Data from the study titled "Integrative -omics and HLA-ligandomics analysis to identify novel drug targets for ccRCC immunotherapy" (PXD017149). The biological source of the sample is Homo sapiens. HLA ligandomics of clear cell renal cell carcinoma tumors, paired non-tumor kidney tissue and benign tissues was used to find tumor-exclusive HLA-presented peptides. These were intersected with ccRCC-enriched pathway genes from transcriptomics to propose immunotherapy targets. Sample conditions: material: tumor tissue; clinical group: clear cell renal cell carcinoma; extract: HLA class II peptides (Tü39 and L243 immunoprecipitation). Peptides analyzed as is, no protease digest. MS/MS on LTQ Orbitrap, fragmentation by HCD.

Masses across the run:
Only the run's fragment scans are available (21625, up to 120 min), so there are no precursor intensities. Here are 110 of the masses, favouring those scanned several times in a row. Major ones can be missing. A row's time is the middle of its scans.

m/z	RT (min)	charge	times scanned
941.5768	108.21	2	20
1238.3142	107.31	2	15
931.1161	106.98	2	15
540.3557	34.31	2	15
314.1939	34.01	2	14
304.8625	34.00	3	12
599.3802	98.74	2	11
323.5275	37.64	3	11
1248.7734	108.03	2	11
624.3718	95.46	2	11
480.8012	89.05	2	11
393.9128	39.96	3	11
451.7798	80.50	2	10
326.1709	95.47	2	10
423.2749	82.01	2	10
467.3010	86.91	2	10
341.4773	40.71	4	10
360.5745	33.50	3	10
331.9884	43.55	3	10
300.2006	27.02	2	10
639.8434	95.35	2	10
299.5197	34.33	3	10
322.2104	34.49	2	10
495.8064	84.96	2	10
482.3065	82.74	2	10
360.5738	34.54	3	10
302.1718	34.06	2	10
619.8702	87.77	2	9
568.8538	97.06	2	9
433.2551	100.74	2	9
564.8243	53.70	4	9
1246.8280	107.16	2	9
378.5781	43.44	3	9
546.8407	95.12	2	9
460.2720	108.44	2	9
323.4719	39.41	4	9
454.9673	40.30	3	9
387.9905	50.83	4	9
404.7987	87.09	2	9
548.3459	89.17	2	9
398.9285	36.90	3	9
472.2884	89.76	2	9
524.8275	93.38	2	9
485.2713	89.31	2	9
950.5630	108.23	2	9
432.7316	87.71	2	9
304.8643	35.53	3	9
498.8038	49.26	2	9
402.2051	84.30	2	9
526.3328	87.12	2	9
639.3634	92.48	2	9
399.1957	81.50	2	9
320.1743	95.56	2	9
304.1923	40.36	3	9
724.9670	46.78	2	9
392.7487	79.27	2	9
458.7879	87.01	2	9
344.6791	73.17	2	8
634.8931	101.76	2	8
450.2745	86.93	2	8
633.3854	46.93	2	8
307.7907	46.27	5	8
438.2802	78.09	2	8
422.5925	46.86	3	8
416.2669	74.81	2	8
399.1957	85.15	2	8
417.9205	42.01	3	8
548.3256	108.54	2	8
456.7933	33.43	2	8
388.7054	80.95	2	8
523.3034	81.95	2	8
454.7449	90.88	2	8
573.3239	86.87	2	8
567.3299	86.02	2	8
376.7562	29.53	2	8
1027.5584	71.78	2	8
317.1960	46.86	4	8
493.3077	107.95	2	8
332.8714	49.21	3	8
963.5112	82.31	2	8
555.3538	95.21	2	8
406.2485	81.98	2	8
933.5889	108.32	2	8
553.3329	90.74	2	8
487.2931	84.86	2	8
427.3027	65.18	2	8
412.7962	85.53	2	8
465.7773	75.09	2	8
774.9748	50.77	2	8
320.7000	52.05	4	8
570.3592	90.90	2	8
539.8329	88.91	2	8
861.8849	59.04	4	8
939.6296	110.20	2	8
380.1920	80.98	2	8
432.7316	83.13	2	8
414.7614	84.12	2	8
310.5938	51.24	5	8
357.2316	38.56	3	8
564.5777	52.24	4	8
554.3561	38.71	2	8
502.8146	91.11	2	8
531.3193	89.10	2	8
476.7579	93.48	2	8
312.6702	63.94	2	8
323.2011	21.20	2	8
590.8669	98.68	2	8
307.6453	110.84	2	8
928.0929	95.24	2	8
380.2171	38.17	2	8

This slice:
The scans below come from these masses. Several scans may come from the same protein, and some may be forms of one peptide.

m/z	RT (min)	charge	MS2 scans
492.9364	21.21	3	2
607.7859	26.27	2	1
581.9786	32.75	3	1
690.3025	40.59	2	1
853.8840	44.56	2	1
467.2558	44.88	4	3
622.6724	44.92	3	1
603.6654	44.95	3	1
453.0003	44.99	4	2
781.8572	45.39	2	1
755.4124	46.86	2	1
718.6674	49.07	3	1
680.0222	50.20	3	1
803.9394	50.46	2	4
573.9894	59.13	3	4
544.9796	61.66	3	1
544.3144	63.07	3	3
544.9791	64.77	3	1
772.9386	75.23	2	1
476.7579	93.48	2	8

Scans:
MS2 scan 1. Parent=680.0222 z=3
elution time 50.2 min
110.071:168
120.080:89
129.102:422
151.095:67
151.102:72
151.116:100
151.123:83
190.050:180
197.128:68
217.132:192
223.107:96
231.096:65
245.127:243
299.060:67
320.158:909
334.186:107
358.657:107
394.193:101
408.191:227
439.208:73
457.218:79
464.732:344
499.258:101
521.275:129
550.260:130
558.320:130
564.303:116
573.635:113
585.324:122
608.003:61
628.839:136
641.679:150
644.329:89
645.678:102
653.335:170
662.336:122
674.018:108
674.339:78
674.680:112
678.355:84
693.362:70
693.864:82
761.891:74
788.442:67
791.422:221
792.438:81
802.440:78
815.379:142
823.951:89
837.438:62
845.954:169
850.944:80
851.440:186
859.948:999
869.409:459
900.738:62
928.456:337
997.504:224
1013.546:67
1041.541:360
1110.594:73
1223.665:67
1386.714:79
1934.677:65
Match: DGSHRYVILKSEPVHPFG (99%)
What each peak is: y2 = 223.107, y3 = 320.158, y4 = 457.218, y6 = 653.335, y8 = 869.409, y9 = 997.504, y9^2+ = 499.258, y10 = 1110.594, y11 = 1223.665, y17^3+ = 641.679, b6^2+ = 358.657, b7 = 815.379, b7^2+ = 408.191, b8 = 928.456, b8^2+ = 464.732, b9 = 1041.541, b9^2+ = 521.275, b10^2+ = 585.324, b11^2+ = 628.839, b12^2+ = 693.362, b14^2+ = 791.422, b15^2+ = 859.948, y4-18 = 439.208, b15-18^2+ = 850.944, b15-17^2+ = 851.440, a9 = 1013.546, p-18^3+ = 674.018, p-17^3+ = 674.339, internal PV = 197.128, internal PF-28 = 217.132, internal PF = 245.127, internal PVH = 334.186, Imm-H = 110.071, Imm-F = 120.080, p-17^3+ isotope = 674.680, b12^2+ isotope = 693.864

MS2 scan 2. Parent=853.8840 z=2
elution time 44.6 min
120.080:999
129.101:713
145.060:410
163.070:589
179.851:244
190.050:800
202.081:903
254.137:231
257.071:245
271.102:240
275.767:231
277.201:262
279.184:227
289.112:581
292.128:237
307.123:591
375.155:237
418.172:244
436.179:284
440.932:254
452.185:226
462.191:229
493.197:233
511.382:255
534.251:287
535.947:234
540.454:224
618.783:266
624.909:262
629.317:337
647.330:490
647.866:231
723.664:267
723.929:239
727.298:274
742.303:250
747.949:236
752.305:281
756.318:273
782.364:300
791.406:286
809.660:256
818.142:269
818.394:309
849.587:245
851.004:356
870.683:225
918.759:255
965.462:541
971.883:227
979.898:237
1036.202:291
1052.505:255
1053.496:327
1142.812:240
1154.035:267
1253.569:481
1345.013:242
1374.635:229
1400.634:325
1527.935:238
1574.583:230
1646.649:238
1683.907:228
Match: SSSKGSLGGGFSSGGFSGGS (90%)
What each peak is: y2 = 163.070, y4 = 307.123, y9 = 742.303, b6 = 534.251, b7 = 647.330, b10 = 818.394, b11 = 965.462, b15 = 1253.569, b16 = 1400.634, y2-18 = 145.060, y3-18 = 202.081, y4-18 = 289.112, y5-18 = 436.179, y6-18 = 493.197, b7-18 = 629.317, internal GFS = 292.128, Imm-F = 120.080

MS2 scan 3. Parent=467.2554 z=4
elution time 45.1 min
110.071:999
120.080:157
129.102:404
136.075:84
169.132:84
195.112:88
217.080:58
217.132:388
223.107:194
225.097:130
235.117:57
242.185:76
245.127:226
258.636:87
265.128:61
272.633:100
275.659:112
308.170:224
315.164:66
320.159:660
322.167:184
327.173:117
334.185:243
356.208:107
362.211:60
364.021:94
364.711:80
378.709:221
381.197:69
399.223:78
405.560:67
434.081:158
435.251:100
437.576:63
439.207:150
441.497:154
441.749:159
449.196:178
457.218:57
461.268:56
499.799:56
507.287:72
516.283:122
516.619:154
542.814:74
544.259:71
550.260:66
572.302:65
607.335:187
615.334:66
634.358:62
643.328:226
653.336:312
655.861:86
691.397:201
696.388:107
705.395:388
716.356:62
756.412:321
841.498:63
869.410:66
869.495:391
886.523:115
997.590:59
Relative to scan 1, this peptide measures about 172.05 Da lighter. Recurring here: scan 1's y2, y3, y4, y6 and y8. Moved by the same mass, divided by the ion's charge: that scan's b6^2+ to 272.633 (b4^2+ here), b7 to 643.328 (b5 here), b7^2+ to 322.167 (b5^2+ here), b8 to 756.412 (b6 here), b8^2+ to 378.709 (b6^2+ here).
Match: SHRYVILKSEPVHPFG (99%)
What each peak is: y2 = 223.107, y3 = 320.159, y4 = 457.218, y6 = 653.336, y6^2+ = 327.173, y8 = 869.410, b2 = 225.097, b3 = 381.197, b4 = 544.259, b4^2+ = 272.633, b5 = 643.328, b5^2+ = 322.167, b6 = 756.412, b6^2+ = 378.709, b7 = 869.495, b7^2+ = 435.251, b8 = 997.590, b9^2+ = 542.814, b9^3+ = 362.211, b10^2+ = 607.335, b11^2+ = 655.861, b11^3+ = 437.576, b12^2+ = 705.395, b13^3+ = 516.283, y4-18 = 439.207, b12-18^2+ = 696.388, a5 = 615.334, a7 = 841.498, internal SE = 217.080, internal PF-28 = 217.132, internal HP = 235.117, internal LK = 242.185, internal PF = 245.127, internal PVH = 334.185, Imm-H = 110.071, Imm-F = 120.080, Imm-Y = 136.075, b13^3+ isotope = 516.619

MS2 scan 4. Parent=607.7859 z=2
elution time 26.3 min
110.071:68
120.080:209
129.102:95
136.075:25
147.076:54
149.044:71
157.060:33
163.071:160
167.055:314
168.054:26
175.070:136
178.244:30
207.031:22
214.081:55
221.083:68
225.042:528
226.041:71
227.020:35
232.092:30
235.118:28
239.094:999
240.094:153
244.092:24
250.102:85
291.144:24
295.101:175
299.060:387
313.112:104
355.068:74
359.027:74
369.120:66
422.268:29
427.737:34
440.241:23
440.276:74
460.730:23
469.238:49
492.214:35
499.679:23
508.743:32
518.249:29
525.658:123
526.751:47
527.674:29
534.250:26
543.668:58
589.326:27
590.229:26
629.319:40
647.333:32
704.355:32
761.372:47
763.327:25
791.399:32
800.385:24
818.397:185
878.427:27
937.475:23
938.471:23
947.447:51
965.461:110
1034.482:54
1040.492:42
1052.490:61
Relative to scan 2, the neutral mass is about 492.20 Da lighter. Shared peaks include that scan's b6, b7, b10 and b11. Shifted by that mass: that scan's b15 to 761.372 (b9 here), y9 to 250.102 (y3 here).
Match: SSSKGSLGGGFSSG (99%)
What each peak is: y2 = 163.071, y3 = 250.102, y12 = 1040.492, b2 = 175.070, b6 = 534.250, b7 = 647.333, b8 = 704.355, b9 = 761.372, b10 = 818.397, b11 = 965.461, b12 = 1052.490, b12^2+ = 526.751, y3-18 = 232.092, b2-18 = 157.060, b3-18 = 244.092, b7-18 = 629.319, b10-18 = 800.385, b11-18 = 947.447, b12-18 = 1034.482, a2 = 147.076, a11 = 937.475, Imm-F = 120.080, a11 isotope = 938.471

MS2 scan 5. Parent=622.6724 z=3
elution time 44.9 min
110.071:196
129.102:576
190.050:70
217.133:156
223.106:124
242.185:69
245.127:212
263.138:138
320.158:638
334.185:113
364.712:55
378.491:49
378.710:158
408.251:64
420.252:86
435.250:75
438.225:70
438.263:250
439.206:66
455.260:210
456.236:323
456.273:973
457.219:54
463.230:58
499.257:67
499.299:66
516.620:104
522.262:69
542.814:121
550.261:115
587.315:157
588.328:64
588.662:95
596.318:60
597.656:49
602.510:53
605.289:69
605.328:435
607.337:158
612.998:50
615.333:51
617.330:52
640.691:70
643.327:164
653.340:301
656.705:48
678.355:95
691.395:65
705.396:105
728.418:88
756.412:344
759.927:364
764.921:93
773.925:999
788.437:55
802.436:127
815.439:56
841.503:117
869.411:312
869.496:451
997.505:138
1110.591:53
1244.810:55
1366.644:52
The same neutral mass as scan 3, at another charge and at about the same time. The peaks in common include scan 3's b9^2+, b10^2+, b12^2+, y2, y3, y4, y6 and y8.
Match: SHRYVILKSEPVHPFG (99%)
What each peak is: y2 = 223.106, y3 = 320.158, y4 = 457.219, y6 = 653.340, y8 = 869.411, y9 = 997.505, y9^2+ = 499.257, y10 = 1110.591, b5 = 643.327, b6 = 756.412, b6^2+ = 378.710, b7 = 869.496, b7^2+ = 435.250, b8^2+ = 499.299, b9^2+ = 542.814, b10^2+ = 607.337, b12^2+ = 705.396, b13^2+ = 773.925, y4-18 = 439.206, b13-18^2+ = 764.921, a5 = 615.333, a6 = 728.418, a7 = 841.503, internal PF-28 = 217.133, internal LK = 242.185, internal PF = 245.127, internal YV = 263.138, internal PVH = 334.185, internal EPVH = 463.230, Imm-H = 110.071

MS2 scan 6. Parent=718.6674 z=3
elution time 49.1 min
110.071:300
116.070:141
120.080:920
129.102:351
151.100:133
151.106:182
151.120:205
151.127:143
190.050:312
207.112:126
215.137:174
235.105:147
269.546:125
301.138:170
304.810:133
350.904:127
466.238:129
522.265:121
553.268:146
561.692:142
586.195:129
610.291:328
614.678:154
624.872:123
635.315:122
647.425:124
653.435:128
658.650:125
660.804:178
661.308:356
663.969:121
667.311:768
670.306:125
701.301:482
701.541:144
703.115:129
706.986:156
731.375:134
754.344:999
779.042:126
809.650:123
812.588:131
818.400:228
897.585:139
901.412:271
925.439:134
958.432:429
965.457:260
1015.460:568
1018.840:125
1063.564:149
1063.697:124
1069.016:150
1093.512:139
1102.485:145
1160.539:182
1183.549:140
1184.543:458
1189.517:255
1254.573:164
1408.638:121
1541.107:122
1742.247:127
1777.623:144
Relative to scan 2, this peptide measures about 447.23 Da heavier. The peaks in common include scan 2's b10 and b11. Moved by the same mass: that scan's y2 to 610.291 (y6 here), y4 to 754.344 (y8 here), y9 to 1189.517 (y13 here).
Match: SSSKGSLGGGFSSGGFSGGSFSRG (90%)
What each peak is: y4 = 466.238, y5 = 553.268, y6 = 610.291, y7 = 667.311, y8 = 754.344, y9 = 901.412, y10 = 958.432, y11 = 1015.460, y12 = 1102.485, y13 = 1189.517, b10 = 818.400, b11 = 965.457, Imm-F = 120.080

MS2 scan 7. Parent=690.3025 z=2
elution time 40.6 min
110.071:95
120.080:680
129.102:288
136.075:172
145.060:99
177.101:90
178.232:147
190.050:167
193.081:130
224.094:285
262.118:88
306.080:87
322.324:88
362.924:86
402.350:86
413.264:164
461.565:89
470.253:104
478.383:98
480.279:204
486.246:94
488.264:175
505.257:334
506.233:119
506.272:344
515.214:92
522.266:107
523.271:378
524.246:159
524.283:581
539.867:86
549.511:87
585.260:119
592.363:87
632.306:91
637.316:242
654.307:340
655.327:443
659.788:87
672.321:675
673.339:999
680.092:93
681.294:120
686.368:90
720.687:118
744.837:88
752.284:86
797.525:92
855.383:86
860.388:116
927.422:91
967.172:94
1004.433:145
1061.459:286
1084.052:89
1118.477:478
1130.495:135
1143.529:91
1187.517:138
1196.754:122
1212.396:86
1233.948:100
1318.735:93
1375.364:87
Match: GGFGGGSFRGSYGSS (90%)
What each peak is: y2 = 193.081, y8 = 860.388, y10 = 1004.433, y11 = 1061.459, y12 = 1118.477, b3 = 262.118, b12 = 1130.495, b13 = 1187.517, b13-18^2+ = 585.260, p-18^2+ = 681.294, Imm-F = 120.080, Imm-Y = 136.075

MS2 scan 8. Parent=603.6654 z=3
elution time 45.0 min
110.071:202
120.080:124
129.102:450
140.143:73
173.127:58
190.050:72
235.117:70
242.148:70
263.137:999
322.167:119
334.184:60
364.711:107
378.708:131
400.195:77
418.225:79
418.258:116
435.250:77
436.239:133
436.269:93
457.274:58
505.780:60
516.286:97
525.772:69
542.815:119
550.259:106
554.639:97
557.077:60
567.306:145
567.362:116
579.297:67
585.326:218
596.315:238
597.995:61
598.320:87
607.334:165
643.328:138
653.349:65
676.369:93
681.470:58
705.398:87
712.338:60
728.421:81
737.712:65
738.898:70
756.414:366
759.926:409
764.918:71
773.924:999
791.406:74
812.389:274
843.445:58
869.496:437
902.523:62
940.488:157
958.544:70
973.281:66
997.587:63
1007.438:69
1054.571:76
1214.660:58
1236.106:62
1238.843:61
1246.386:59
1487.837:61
Against scan 3, the neutral mass is about 57.02 Da lighter. Recurring here: scan 3's b6, b6^2+, b7, b7^2+, b8, b9^2+, b10^2+ and b12^2+. Moved by the same mass: that scan's y3 to 263.137 (y2 here), y4 to 400.195 (y3 here), y6 to 596.315 (y5 here), y8 to 812.389 (y7 here).
Match: SHRYVILKSEPVHPF (99%)
What each peak is: y2 = 263.137, y3 = 400.195, y5 = 596.315, y7 = 812.389, y8 = 940.488, b5 = 643.328, b5^2+ = 322.167, b6 = 756.414, b6^2+ = 378.708, b7 = 869.496, b7^2+ = 435.250, b8 = 997.587, b9^2+ = 542.815, b10^2+ = 607.334, b12^2+ = 705.398, b13^2+ = 773.924, b13-18^2+ = 764.918, a6 = 728.421, internal HP = 235.117, internal PVH = 334.184, Imm-H = 110.071, Imm-F = 120.080

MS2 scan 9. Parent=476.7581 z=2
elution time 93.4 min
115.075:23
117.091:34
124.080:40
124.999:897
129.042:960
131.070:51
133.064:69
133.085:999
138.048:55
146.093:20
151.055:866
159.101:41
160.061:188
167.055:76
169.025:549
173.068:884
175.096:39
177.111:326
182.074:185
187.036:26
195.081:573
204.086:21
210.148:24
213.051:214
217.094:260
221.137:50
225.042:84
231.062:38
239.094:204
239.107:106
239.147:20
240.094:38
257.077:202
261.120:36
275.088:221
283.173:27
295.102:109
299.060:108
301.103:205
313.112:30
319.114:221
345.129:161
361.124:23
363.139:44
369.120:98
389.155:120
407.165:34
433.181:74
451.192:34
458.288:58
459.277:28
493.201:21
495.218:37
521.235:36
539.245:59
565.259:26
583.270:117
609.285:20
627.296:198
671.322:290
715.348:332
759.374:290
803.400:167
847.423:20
Match: not identified

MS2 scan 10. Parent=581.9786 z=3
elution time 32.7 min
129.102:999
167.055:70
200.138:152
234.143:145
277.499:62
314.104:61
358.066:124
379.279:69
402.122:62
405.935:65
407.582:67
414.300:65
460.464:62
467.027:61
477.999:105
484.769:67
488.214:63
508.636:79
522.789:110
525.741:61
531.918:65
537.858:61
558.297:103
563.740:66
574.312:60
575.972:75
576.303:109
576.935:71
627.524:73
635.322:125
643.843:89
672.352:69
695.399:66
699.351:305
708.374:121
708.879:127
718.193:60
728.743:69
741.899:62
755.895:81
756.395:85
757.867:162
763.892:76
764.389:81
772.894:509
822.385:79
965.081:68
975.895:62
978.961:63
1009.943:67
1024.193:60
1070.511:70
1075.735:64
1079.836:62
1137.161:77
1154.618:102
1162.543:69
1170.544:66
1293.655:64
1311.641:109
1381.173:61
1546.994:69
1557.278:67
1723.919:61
Match: AKEELERQAVDQIKS (99%)
What each peak is: y2 = 234.143, y9^2+ = 522.789, y12^2+ = 708.374, y13^2+ = 772.894, y14^3+ = 558.297, b2 = 200.138, b10 = 1154.618, b11^2+ = 635.322, b12^2+ = 699.351, b13^2+ = 755.895, y6-17 = 672.352, y13-18^2+ = 763.892, y13-17^2+ = 764.389, p-18^3+ = 575.972, p-17^3+ = 576.303, y12^2+ isotope = 708.879, b13^2+ isotope = 756.395

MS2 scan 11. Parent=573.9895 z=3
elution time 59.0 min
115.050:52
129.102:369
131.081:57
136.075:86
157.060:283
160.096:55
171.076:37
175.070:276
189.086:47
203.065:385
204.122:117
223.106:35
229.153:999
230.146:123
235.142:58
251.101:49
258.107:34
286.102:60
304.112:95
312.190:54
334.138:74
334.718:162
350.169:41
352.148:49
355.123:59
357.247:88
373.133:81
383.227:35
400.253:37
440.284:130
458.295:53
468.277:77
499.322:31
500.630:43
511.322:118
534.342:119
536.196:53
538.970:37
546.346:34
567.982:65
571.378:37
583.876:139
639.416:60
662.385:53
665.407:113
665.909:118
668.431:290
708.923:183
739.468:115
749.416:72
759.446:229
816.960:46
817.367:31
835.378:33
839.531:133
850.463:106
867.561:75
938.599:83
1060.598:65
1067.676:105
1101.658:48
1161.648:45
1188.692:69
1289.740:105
Match: SDTSYVSLKAPLTKPL (99%)
What each peak is: y2 = 229.153, y3 = 357.247, y4 = 458.295, y5 = 571.378, y6 = 668.431, y6^2+ = 334.718, y7 = 739.468, y8 = 867.561, y10 = 1067.676, y10^2+ = 534.342, y11^2+ = 583.876, y12^2+ = 665.407, y13^2+ = 708.923, y14^2+ = 759.446, y15^2+ = 816.960, b2 = 203.065, b3 = 304.112, y4-18 = 440.284, b3-18 = 286.102, b4-18 = 373.133, b5-18 = 536.196, b8-18 = 835.378, a2 = 175.070, p-18^3+ = 567.982, internal TS-18 = 171.076, internal TS = 189.086, internal SY-28 = 223.106, internal TK = 230.146, internal SY = 251.101, internal PLT = 312.190, internal TSY-18 = 334.138, internal SYV = 350.169, internal TSY = 352.148, internal APLT = 383.227, internal SLKA = 400.253, Imm-Y = 136.075, y12^2+ isotope = 665.909

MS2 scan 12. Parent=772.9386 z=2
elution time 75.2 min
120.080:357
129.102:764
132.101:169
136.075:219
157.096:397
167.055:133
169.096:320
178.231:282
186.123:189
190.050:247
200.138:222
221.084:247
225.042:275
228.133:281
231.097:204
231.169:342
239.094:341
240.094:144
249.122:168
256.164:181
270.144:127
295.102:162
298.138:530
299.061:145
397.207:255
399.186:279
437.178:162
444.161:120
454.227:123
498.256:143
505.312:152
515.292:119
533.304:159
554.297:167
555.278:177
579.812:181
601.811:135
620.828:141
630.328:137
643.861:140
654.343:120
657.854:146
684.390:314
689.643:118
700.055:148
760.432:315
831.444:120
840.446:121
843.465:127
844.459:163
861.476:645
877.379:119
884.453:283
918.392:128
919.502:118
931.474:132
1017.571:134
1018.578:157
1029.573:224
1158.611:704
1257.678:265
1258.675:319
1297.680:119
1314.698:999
Match: GKTFVNITPAEVGVL (99%)
What each peak is: y1 = 132.101, y2 = 231.169, y7 = 684.390, b2 = 186.123, b5 = 533.304, b7 = 760.432, b8 = 861.476, b10 = 1029.573, b10^2+ = 515.292, b11 = 1158.611, b11^2+ = 579.812, b12 = 1257.678, b13 = 1314.698, b13^2+ = 657.854, b2-17 = 169.096, b3-17 = 270.144, b6-17 = 630.328, b8-18 = 843.465, b8-17 = 844.459, b12-17^2+ = 620.828, b13-17 = 1297.680, a5 = 505.312, internal VG-28 = 129.102, internal VG = 157.096, internal NI-28 = 200.138, internal NI = 228.133, internal TF = 249.122, internal VGV = 256.164, internal PAE = 298.138, internal PAEV = 397.207, internal TPAE = 399.186, internal PAEVG = 454.227, Imm-F = 120.080, b12 isotope = 1258.675

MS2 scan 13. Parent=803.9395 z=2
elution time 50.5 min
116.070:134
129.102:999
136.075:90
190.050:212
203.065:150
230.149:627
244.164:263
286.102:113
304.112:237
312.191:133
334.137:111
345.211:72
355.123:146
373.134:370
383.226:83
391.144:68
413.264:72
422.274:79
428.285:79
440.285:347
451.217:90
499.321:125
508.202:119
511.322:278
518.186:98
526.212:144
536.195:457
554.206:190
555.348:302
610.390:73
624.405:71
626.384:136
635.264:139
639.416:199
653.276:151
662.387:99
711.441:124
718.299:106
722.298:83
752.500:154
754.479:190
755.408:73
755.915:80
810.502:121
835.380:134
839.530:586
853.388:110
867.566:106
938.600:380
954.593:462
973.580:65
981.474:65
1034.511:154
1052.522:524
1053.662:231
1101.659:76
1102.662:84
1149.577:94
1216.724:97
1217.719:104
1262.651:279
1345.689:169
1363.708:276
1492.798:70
Compared with scan 11, this peptide measures about 113.08 Da lighter. Shared peaks include that scan's b2 and b3. Shifted by that mass: scan 11's y2 to 116.070 (y1 here), y3 to 244.164 (y2 here), y4 to 345.211 (y3 here), y6 to 555.348 (y5 here), y7 to 626.384 (y6 here).
Match: SDTSYVSLKAPLTKP (99%)
What each peak is: y1 = 116.070, y2 = 244.164, y3 = 345.211, y5 = 555.348, y6 = 626.384, y7 = 754.479, y8 = 867.566, y9 = 954.593, y10 = 1053.662, y11 = 1216.724, b2 = 203.065, b3 = 304.112, b4 = 391.144, b5 = 554.206, b6 = 653.276, b8 = 853.388, b10 = 1052.522, b11 = 1149.577, b12 = 1262.651, b13 = 1363.708, y4-18 = 440.285, b3-18 = 286.102, b4-18 = 373.134, b5-18 = 536.195, b6-18 = 635.264, b7-18 = 722.298, b8-18 = 835.380, b10-18 = 1034.511, b13-18 = 1345.689, a5 = 526.212, internal TK = 230.149, internal PLT = 312.191, internal APLT = 383.226, internal VSLK = 428.285, internal TSYV = 451.217, Imm-Y = 136.075, y11 isotope = 1217.719

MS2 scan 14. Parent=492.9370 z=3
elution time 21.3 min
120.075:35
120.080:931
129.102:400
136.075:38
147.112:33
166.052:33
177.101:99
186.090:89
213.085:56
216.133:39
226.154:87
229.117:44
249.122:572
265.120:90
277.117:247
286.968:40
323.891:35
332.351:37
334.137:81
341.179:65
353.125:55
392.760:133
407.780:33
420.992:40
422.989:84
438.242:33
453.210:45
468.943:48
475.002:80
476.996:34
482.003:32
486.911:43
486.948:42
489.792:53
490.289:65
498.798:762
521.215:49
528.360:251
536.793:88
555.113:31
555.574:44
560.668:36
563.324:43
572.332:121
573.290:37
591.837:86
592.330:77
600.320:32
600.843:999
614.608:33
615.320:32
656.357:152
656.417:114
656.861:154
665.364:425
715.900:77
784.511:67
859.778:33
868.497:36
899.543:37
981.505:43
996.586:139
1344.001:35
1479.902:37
Match: FEGFPDKQPRKK (99%)
What each peak is: y1 = 147.112, y4 = 528.360, y5 = 656.417, y6 = 784.511, y6^2+ = 392.760, y7 = 899.543, y8 = 996.586, y8^2+ = 498.798, y9^2+ = 572.332, y10^2+ = 600.843, y11^2+ = 665.364, b2 = 277.117, b3 = 334.137, y1-18 = 129.102, y8-18^2+ = 489.792, y8-17^2+ = 490.289, y9-18^2+ = 563.324, y10-18^2+ = 591.837, y10-17^2+ = 592.330, y11-18^2+ = 656.357, a2 = 249.122, internal PD = 213.085, internal PDK = 341.179, Imm-F = 120.080, y11-18^2+ isotope = 656.861

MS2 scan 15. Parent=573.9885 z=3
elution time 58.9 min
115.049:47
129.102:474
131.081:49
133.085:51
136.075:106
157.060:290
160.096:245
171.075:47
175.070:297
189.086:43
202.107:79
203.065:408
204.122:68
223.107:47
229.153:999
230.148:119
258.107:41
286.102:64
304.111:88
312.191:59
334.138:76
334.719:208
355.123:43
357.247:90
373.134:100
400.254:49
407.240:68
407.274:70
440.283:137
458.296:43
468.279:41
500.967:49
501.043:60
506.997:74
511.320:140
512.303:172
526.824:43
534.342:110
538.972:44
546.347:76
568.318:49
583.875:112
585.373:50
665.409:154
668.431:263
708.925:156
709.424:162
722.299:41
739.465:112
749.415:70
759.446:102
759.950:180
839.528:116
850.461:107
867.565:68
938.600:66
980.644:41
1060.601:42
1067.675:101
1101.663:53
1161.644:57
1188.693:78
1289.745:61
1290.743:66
Same precursor as scan 11 and at about the same time. The peaks in common include that scan's y7, y8, y10, y10^2+, y11^2+, y12^2+, y13^2+ and y14^2+.
Match: SDTSYVSLKAPLTKPL (99%)
What each peak is: y2 = 229.153, y3 = 357.247, y4 = 458.296, y6 = 668.431, y6^2+ = 334.719, y7 = 739.465, y8 = 867.565, y9 = 980.644, y10 = 1067.675, y10^2+ = 534.342, y11^2+ = 583.875, y12^2+ = 665.409, y13^2+ = 708.925, y14^2+ = 759.446, b2 = 203.065, b3 = 304.111, y4-18 = 440.283, b3-18 = 286.102, b4-18 = 373.134, b7-18 = 722.299, a2 = 175.070, internal TS-18 = 171.075, internal TS = 189.086, internal TK = 230.148, internal PLT = 312.191, internal SLKA = 400.254, Imm-Y = 136.075, y13^2+ isotope = 709.424, y14^2+ isotope = 759.950

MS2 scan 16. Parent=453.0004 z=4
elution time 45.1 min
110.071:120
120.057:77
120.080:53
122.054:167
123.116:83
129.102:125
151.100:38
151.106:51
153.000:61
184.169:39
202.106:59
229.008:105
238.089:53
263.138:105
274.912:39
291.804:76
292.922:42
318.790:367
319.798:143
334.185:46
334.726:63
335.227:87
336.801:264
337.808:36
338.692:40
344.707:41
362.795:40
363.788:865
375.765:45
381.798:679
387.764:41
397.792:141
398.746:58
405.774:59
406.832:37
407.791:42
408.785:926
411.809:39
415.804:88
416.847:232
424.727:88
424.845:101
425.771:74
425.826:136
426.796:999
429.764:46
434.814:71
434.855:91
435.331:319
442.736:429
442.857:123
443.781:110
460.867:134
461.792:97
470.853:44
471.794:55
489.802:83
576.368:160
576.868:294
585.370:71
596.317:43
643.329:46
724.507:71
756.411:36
The same neutral mass as scan 8, at another charge and at about the same time. The peaks in common include that scan's b5, b6, y2 and y5.
Match: SHRYVILKSEPVHPF (90%)
What each peak is: y2 = 263.138, y5 = 596.317, b5 = 643.329, b6 = 756.411, Imm-H = 110.071, Imm-F = 120.080

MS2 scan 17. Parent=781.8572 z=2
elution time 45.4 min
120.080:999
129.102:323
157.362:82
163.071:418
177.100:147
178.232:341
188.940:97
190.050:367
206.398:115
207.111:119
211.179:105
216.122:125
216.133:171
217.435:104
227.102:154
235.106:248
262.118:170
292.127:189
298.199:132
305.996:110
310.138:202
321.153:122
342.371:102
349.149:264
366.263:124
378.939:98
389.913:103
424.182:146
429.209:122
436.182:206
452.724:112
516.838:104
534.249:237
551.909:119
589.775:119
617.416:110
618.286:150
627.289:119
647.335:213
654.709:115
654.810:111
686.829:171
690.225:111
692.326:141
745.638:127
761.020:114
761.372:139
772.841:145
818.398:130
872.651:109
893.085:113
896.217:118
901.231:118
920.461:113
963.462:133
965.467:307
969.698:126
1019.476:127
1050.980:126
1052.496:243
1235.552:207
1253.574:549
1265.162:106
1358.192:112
Against scan 2, the neutral mass is about 144.05 Da lighter. Recurring here: that scan's b6, b7, b10, b11 and b15. Shifted by that mass: that scan's y4 to 163.071 (y2 here).
Match: SSSKGSLGGGFSSGGFSG (99%)
What each peak is: y2 = 163.071, y3 = 310.138, y5 = 424.182, b6 = 534.249, b7 = 647.335, b9 = 761.372, b10 = 818.398, b11 = 965.467, b12 = 1052.496, b15 = 1253.574, b15^2+ = 627.289, y3-18 = 292.127, y4-18 = 349.149, b5-18 = 429.209, b14-18^2+ = 589.775, b15-18 = 1235.552, b15-18^2+ = 618.286, p-18^2+ = 772.841, internal FS-28 = 207.111, internal SK = 216.133, internal FS = 235.106, internal GGF = 262.118, Imm-F = 120.080

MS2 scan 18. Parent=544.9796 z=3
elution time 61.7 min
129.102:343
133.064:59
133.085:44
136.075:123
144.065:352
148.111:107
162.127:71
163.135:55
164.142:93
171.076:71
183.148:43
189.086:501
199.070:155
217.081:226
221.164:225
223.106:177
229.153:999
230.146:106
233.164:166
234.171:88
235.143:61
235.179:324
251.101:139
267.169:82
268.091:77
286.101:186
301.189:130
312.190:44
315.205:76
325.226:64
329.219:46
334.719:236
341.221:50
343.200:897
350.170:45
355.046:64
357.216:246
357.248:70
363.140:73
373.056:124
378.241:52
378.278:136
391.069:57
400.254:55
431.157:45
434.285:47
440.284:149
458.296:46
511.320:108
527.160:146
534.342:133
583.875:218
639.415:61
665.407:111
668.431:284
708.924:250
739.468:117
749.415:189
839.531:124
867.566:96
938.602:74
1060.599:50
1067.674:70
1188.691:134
Against scan 15, this peptide measures about 87.03 Da lighter. Recurring here: that scan's y6^2+, y7, y8, y10, y10^2+, y11^2+, y12^2+ and y13^2+. Shifted by that mass: that scan's b3 to 217.081 (b2 here).
Match: DTSYVSLKAPLTKPL (99%)
What each peak is: y2 = 229.153, y3 = 357.248, y4 = 458.296, y6 = 668.431, y6^2+ = 334.719, y7 = 739.468, y8 = 867.566, y8^2+ = 434.285, y10 = 1067.674, y10^2+ = 534.342, y11^2+ = 583.875, y12^2+ = 665.407, y13^2+ = 708.924, b2 = 217.081, y4-18 = 440.284, b2-18 = 199.070, b3-18 = 286.101, a2 = 189.086, internal SY-28 = 223.106, internal TK = 230.146, internal SY = 251.101, internal PLT = 312.190, internal SLK = 329.219, internal SYV = 350.170, internal SLKA = 400.254, Imm-Y = 136.075

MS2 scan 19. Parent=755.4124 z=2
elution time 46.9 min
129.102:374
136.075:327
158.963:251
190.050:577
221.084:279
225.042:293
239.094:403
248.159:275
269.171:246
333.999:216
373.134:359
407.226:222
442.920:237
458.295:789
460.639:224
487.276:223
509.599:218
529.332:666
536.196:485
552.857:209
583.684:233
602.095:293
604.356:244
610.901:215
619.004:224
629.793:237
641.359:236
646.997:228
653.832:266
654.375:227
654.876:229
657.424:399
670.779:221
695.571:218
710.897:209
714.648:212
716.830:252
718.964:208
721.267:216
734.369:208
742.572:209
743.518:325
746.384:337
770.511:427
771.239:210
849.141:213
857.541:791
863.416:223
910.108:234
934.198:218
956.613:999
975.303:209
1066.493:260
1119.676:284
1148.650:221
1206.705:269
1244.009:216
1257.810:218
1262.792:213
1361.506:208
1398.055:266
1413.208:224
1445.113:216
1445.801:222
Against scan 13, the neutral mass is about 97.05 Da lighter. Shifted by that mass: that scan's y3 to 248.159 (y2 here), y5 to 458.295 (y4 here), y6 to 529.332 (y5 here), y7 to 657.424 (y6 here), y8 to 770.511 (y7 here).
Match: SDTSYVSLKAPLTK (99%)
What each peak is: y2 = 248.159, y4 = 458.295, y5 = 529.332, y6 = 657.424, y7 = 770.511, y8 = 857.541, y9 = 956.613, y10 = 1119.676, y11 = 1206.705, y12^2+ = 654.375, y1-18 = 129.102, b4-18 = 373.134, b5-18 = 536.196, Imm-Y = 136.075, y12^2+ isotope = 654.876

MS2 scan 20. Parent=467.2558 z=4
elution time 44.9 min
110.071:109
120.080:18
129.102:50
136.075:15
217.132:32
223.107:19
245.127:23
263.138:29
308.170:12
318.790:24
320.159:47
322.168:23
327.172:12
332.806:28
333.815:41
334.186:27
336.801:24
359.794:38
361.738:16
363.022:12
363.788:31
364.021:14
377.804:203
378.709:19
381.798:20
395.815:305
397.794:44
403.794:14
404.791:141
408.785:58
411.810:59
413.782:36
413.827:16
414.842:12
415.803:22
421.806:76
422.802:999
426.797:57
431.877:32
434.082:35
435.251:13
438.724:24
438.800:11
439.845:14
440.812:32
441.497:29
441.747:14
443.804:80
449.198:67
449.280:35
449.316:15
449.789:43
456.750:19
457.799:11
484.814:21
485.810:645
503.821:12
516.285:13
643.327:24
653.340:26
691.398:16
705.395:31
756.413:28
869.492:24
Same neutral mass as scan 5, in a different charge state and at about the same time. Recurring here: scan 5's b6, b6^2+, b7, b7^2+, b12^2+, y2, y3 and y6.
Match: SHRYVILKSEPVHPFG (90%)
What each peak is: y2 = 223.107, y3 = 320.159, y6 = 653.340, y6^2+ = 327.172, b5 = 643.327, b5^2+ = 322.168, b6 = 756.413, b6^2+ = 378.709, b7 = 869.492, b7^2+ = 435.251, b12^2+ = 705.395, b13^3+ = 516.285, Imm-H = 110.071, Imm-F = 120.080, Imm-Y = 136.075

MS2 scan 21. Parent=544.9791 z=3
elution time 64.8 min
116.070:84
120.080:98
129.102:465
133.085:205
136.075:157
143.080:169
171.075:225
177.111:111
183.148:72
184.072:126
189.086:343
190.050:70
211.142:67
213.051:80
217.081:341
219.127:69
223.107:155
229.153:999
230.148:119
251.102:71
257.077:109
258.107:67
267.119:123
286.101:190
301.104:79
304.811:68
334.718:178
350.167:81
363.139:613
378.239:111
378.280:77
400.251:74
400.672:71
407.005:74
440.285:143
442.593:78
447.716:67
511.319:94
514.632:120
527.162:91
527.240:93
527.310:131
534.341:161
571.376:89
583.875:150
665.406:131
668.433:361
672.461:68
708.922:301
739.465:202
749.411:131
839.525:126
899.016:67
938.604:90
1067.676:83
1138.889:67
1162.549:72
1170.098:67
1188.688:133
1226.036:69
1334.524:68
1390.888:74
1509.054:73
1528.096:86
The same precursor as scan 18, but 3 min later. The peaks in common include that scan's y6, y6^2+, y7, y10, y10^2+, y11^2+, y12^2+ and y13^2+.
Match: DTSYVSLKAPLTKPL (99%)
What each peak is: y2 = 229.153, y5 = 571.376, y6 = 668.433, y6^2+ = 334.718, y7 = 739.465, y10 = 1067.676, y10^2+ = 534.341, y11^2+ = 583.875, y12^2+ = 665.406, y13^2+ = 708.922, b2 = 217.081, y2-18 = 211.142, y4-18 = 440.285, b3-18 = 286.101, a2 = 189.086, internal SY-28 = 223.107, internal TK = 230.148, internal SY = 251.102, internal SYV = 350.167, internal SLKA = 400.251, Imm-Y = 136.075

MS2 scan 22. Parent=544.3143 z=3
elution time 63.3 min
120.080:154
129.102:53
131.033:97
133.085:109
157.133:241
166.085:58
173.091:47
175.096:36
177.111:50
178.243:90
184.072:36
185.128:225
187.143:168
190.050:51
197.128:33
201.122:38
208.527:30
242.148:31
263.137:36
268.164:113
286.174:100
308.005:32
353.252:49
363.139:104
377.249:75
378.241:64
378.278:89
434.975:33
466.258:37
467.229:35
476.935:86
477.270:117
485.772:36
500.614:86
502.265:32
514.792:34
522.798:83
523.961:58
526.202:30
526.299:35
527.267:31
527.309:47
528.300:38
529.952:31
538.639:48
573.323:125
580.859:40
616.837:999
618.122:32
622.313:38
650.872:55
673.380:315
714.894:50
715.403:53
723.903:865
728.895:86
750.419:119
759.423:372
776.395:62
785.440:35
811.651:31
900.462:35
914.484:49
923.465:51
Match: LATISTLEAVRGRPF (99%)
What each peak is: y1 = 166.085, y2 = 263.137, y8^2+ = 466.258, y9^2+ = 522.798, y10^2+ = 573.323, y11^2+ = 616.837, y12^2+ = 673.380, y13^2+ = 723.903, y14^2+ = 759.423, b2 = 185.128, b3 = 286.174, y7-17 = 785.440, y8-17 = 914.484, y13-18^2+ = 714.894, y14-18^2+ = 750.419, b3-18 = 268.164, a2 = 157.133, p-17^3+ = 538.639, internal AT = 173.091, internal IS = 201.122, Imm-F = 120.080, y13-18^2+ isotope = 715.403

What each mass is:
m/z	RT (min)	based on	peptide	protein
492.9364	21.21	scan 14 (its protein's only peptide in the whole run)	FEGFPDKQPRKK	S100A4 (rests on one peptide)
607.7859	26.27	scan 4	SSSKGSLGGGFSSG	KRT10 (or a close relative), a contaminant
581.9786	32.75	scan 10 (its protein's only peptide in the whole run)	AKEELERQAVDQIKS	EZR (rests on one peptide)
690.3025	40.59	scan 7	GGFGGGSFRGSYGSS	KRT10 (or a close relative), a contaminant
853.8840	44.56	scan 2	SSSKGSLGGGFSSGGFSGGS	KRT10 (or a close relative), a contaminant
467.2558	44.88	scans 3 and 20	SHRYVILKSEPVHPFG	LRP1
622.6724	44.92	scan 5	SHRYVILKSEPVHPFG	LRP1
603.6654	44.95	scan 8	SHRYVILKSEPVHPF	LRP1
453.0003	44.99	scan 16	SHRYVILKSEPVHPF	LRP1
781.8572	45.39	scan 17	SSSKGSLGGGFSSGGFSG	KRT10 (or a close relative), a contaminant
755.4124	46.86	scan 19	SDTSYVSLKAPLTK	CRP
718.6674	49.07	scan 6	SSSKGSLGGGFSSGGFSGGSFSRG	KRT10 (or a close relative), a contaminant
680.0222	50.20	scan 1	DGSHRYVILKSEPVHPFG	LRP1
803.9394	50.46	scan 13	SDTSYVSLKAPLTKP	CRP
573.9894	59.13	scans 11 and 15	SDTSYVSLKAPLTKPL	CRP
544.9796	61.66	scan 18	DTSYVSLKAPLTKPL	CRP
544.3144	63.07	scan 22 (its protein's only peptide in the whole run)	LATISTLEAVRGRPF	CREG1 (rests on one peptide)
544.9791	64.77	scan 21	DTSYVSLKAPLTKPL	CRP
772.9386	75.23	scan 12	GKTFVNITPAEVGVL	PFN1
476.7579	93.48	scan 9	unassigned	-

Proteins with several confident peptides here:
- Scans 1, 3, 5, 8, 16 and 20: 3 peptides of Prolow-density lipoprotein receptor-related protein 1 (LRP1, Q07954). These scans cover residues 2407-2424 of its 4544 residues.
- Scans 2, 4, 6, 7 and 17: 5 peptides of Keratin, type I cytoskeletal 10 (KRT10, P13645), a common contaminant. These scans cover residues 37-60 and 78-92 of its 584 residues.
- Scans 11, 13, 15, 18, 19 and 21: 4 peptides of C-reactive protein (CRP, P02741). These scans cover residues 33-48 of its 224 residues.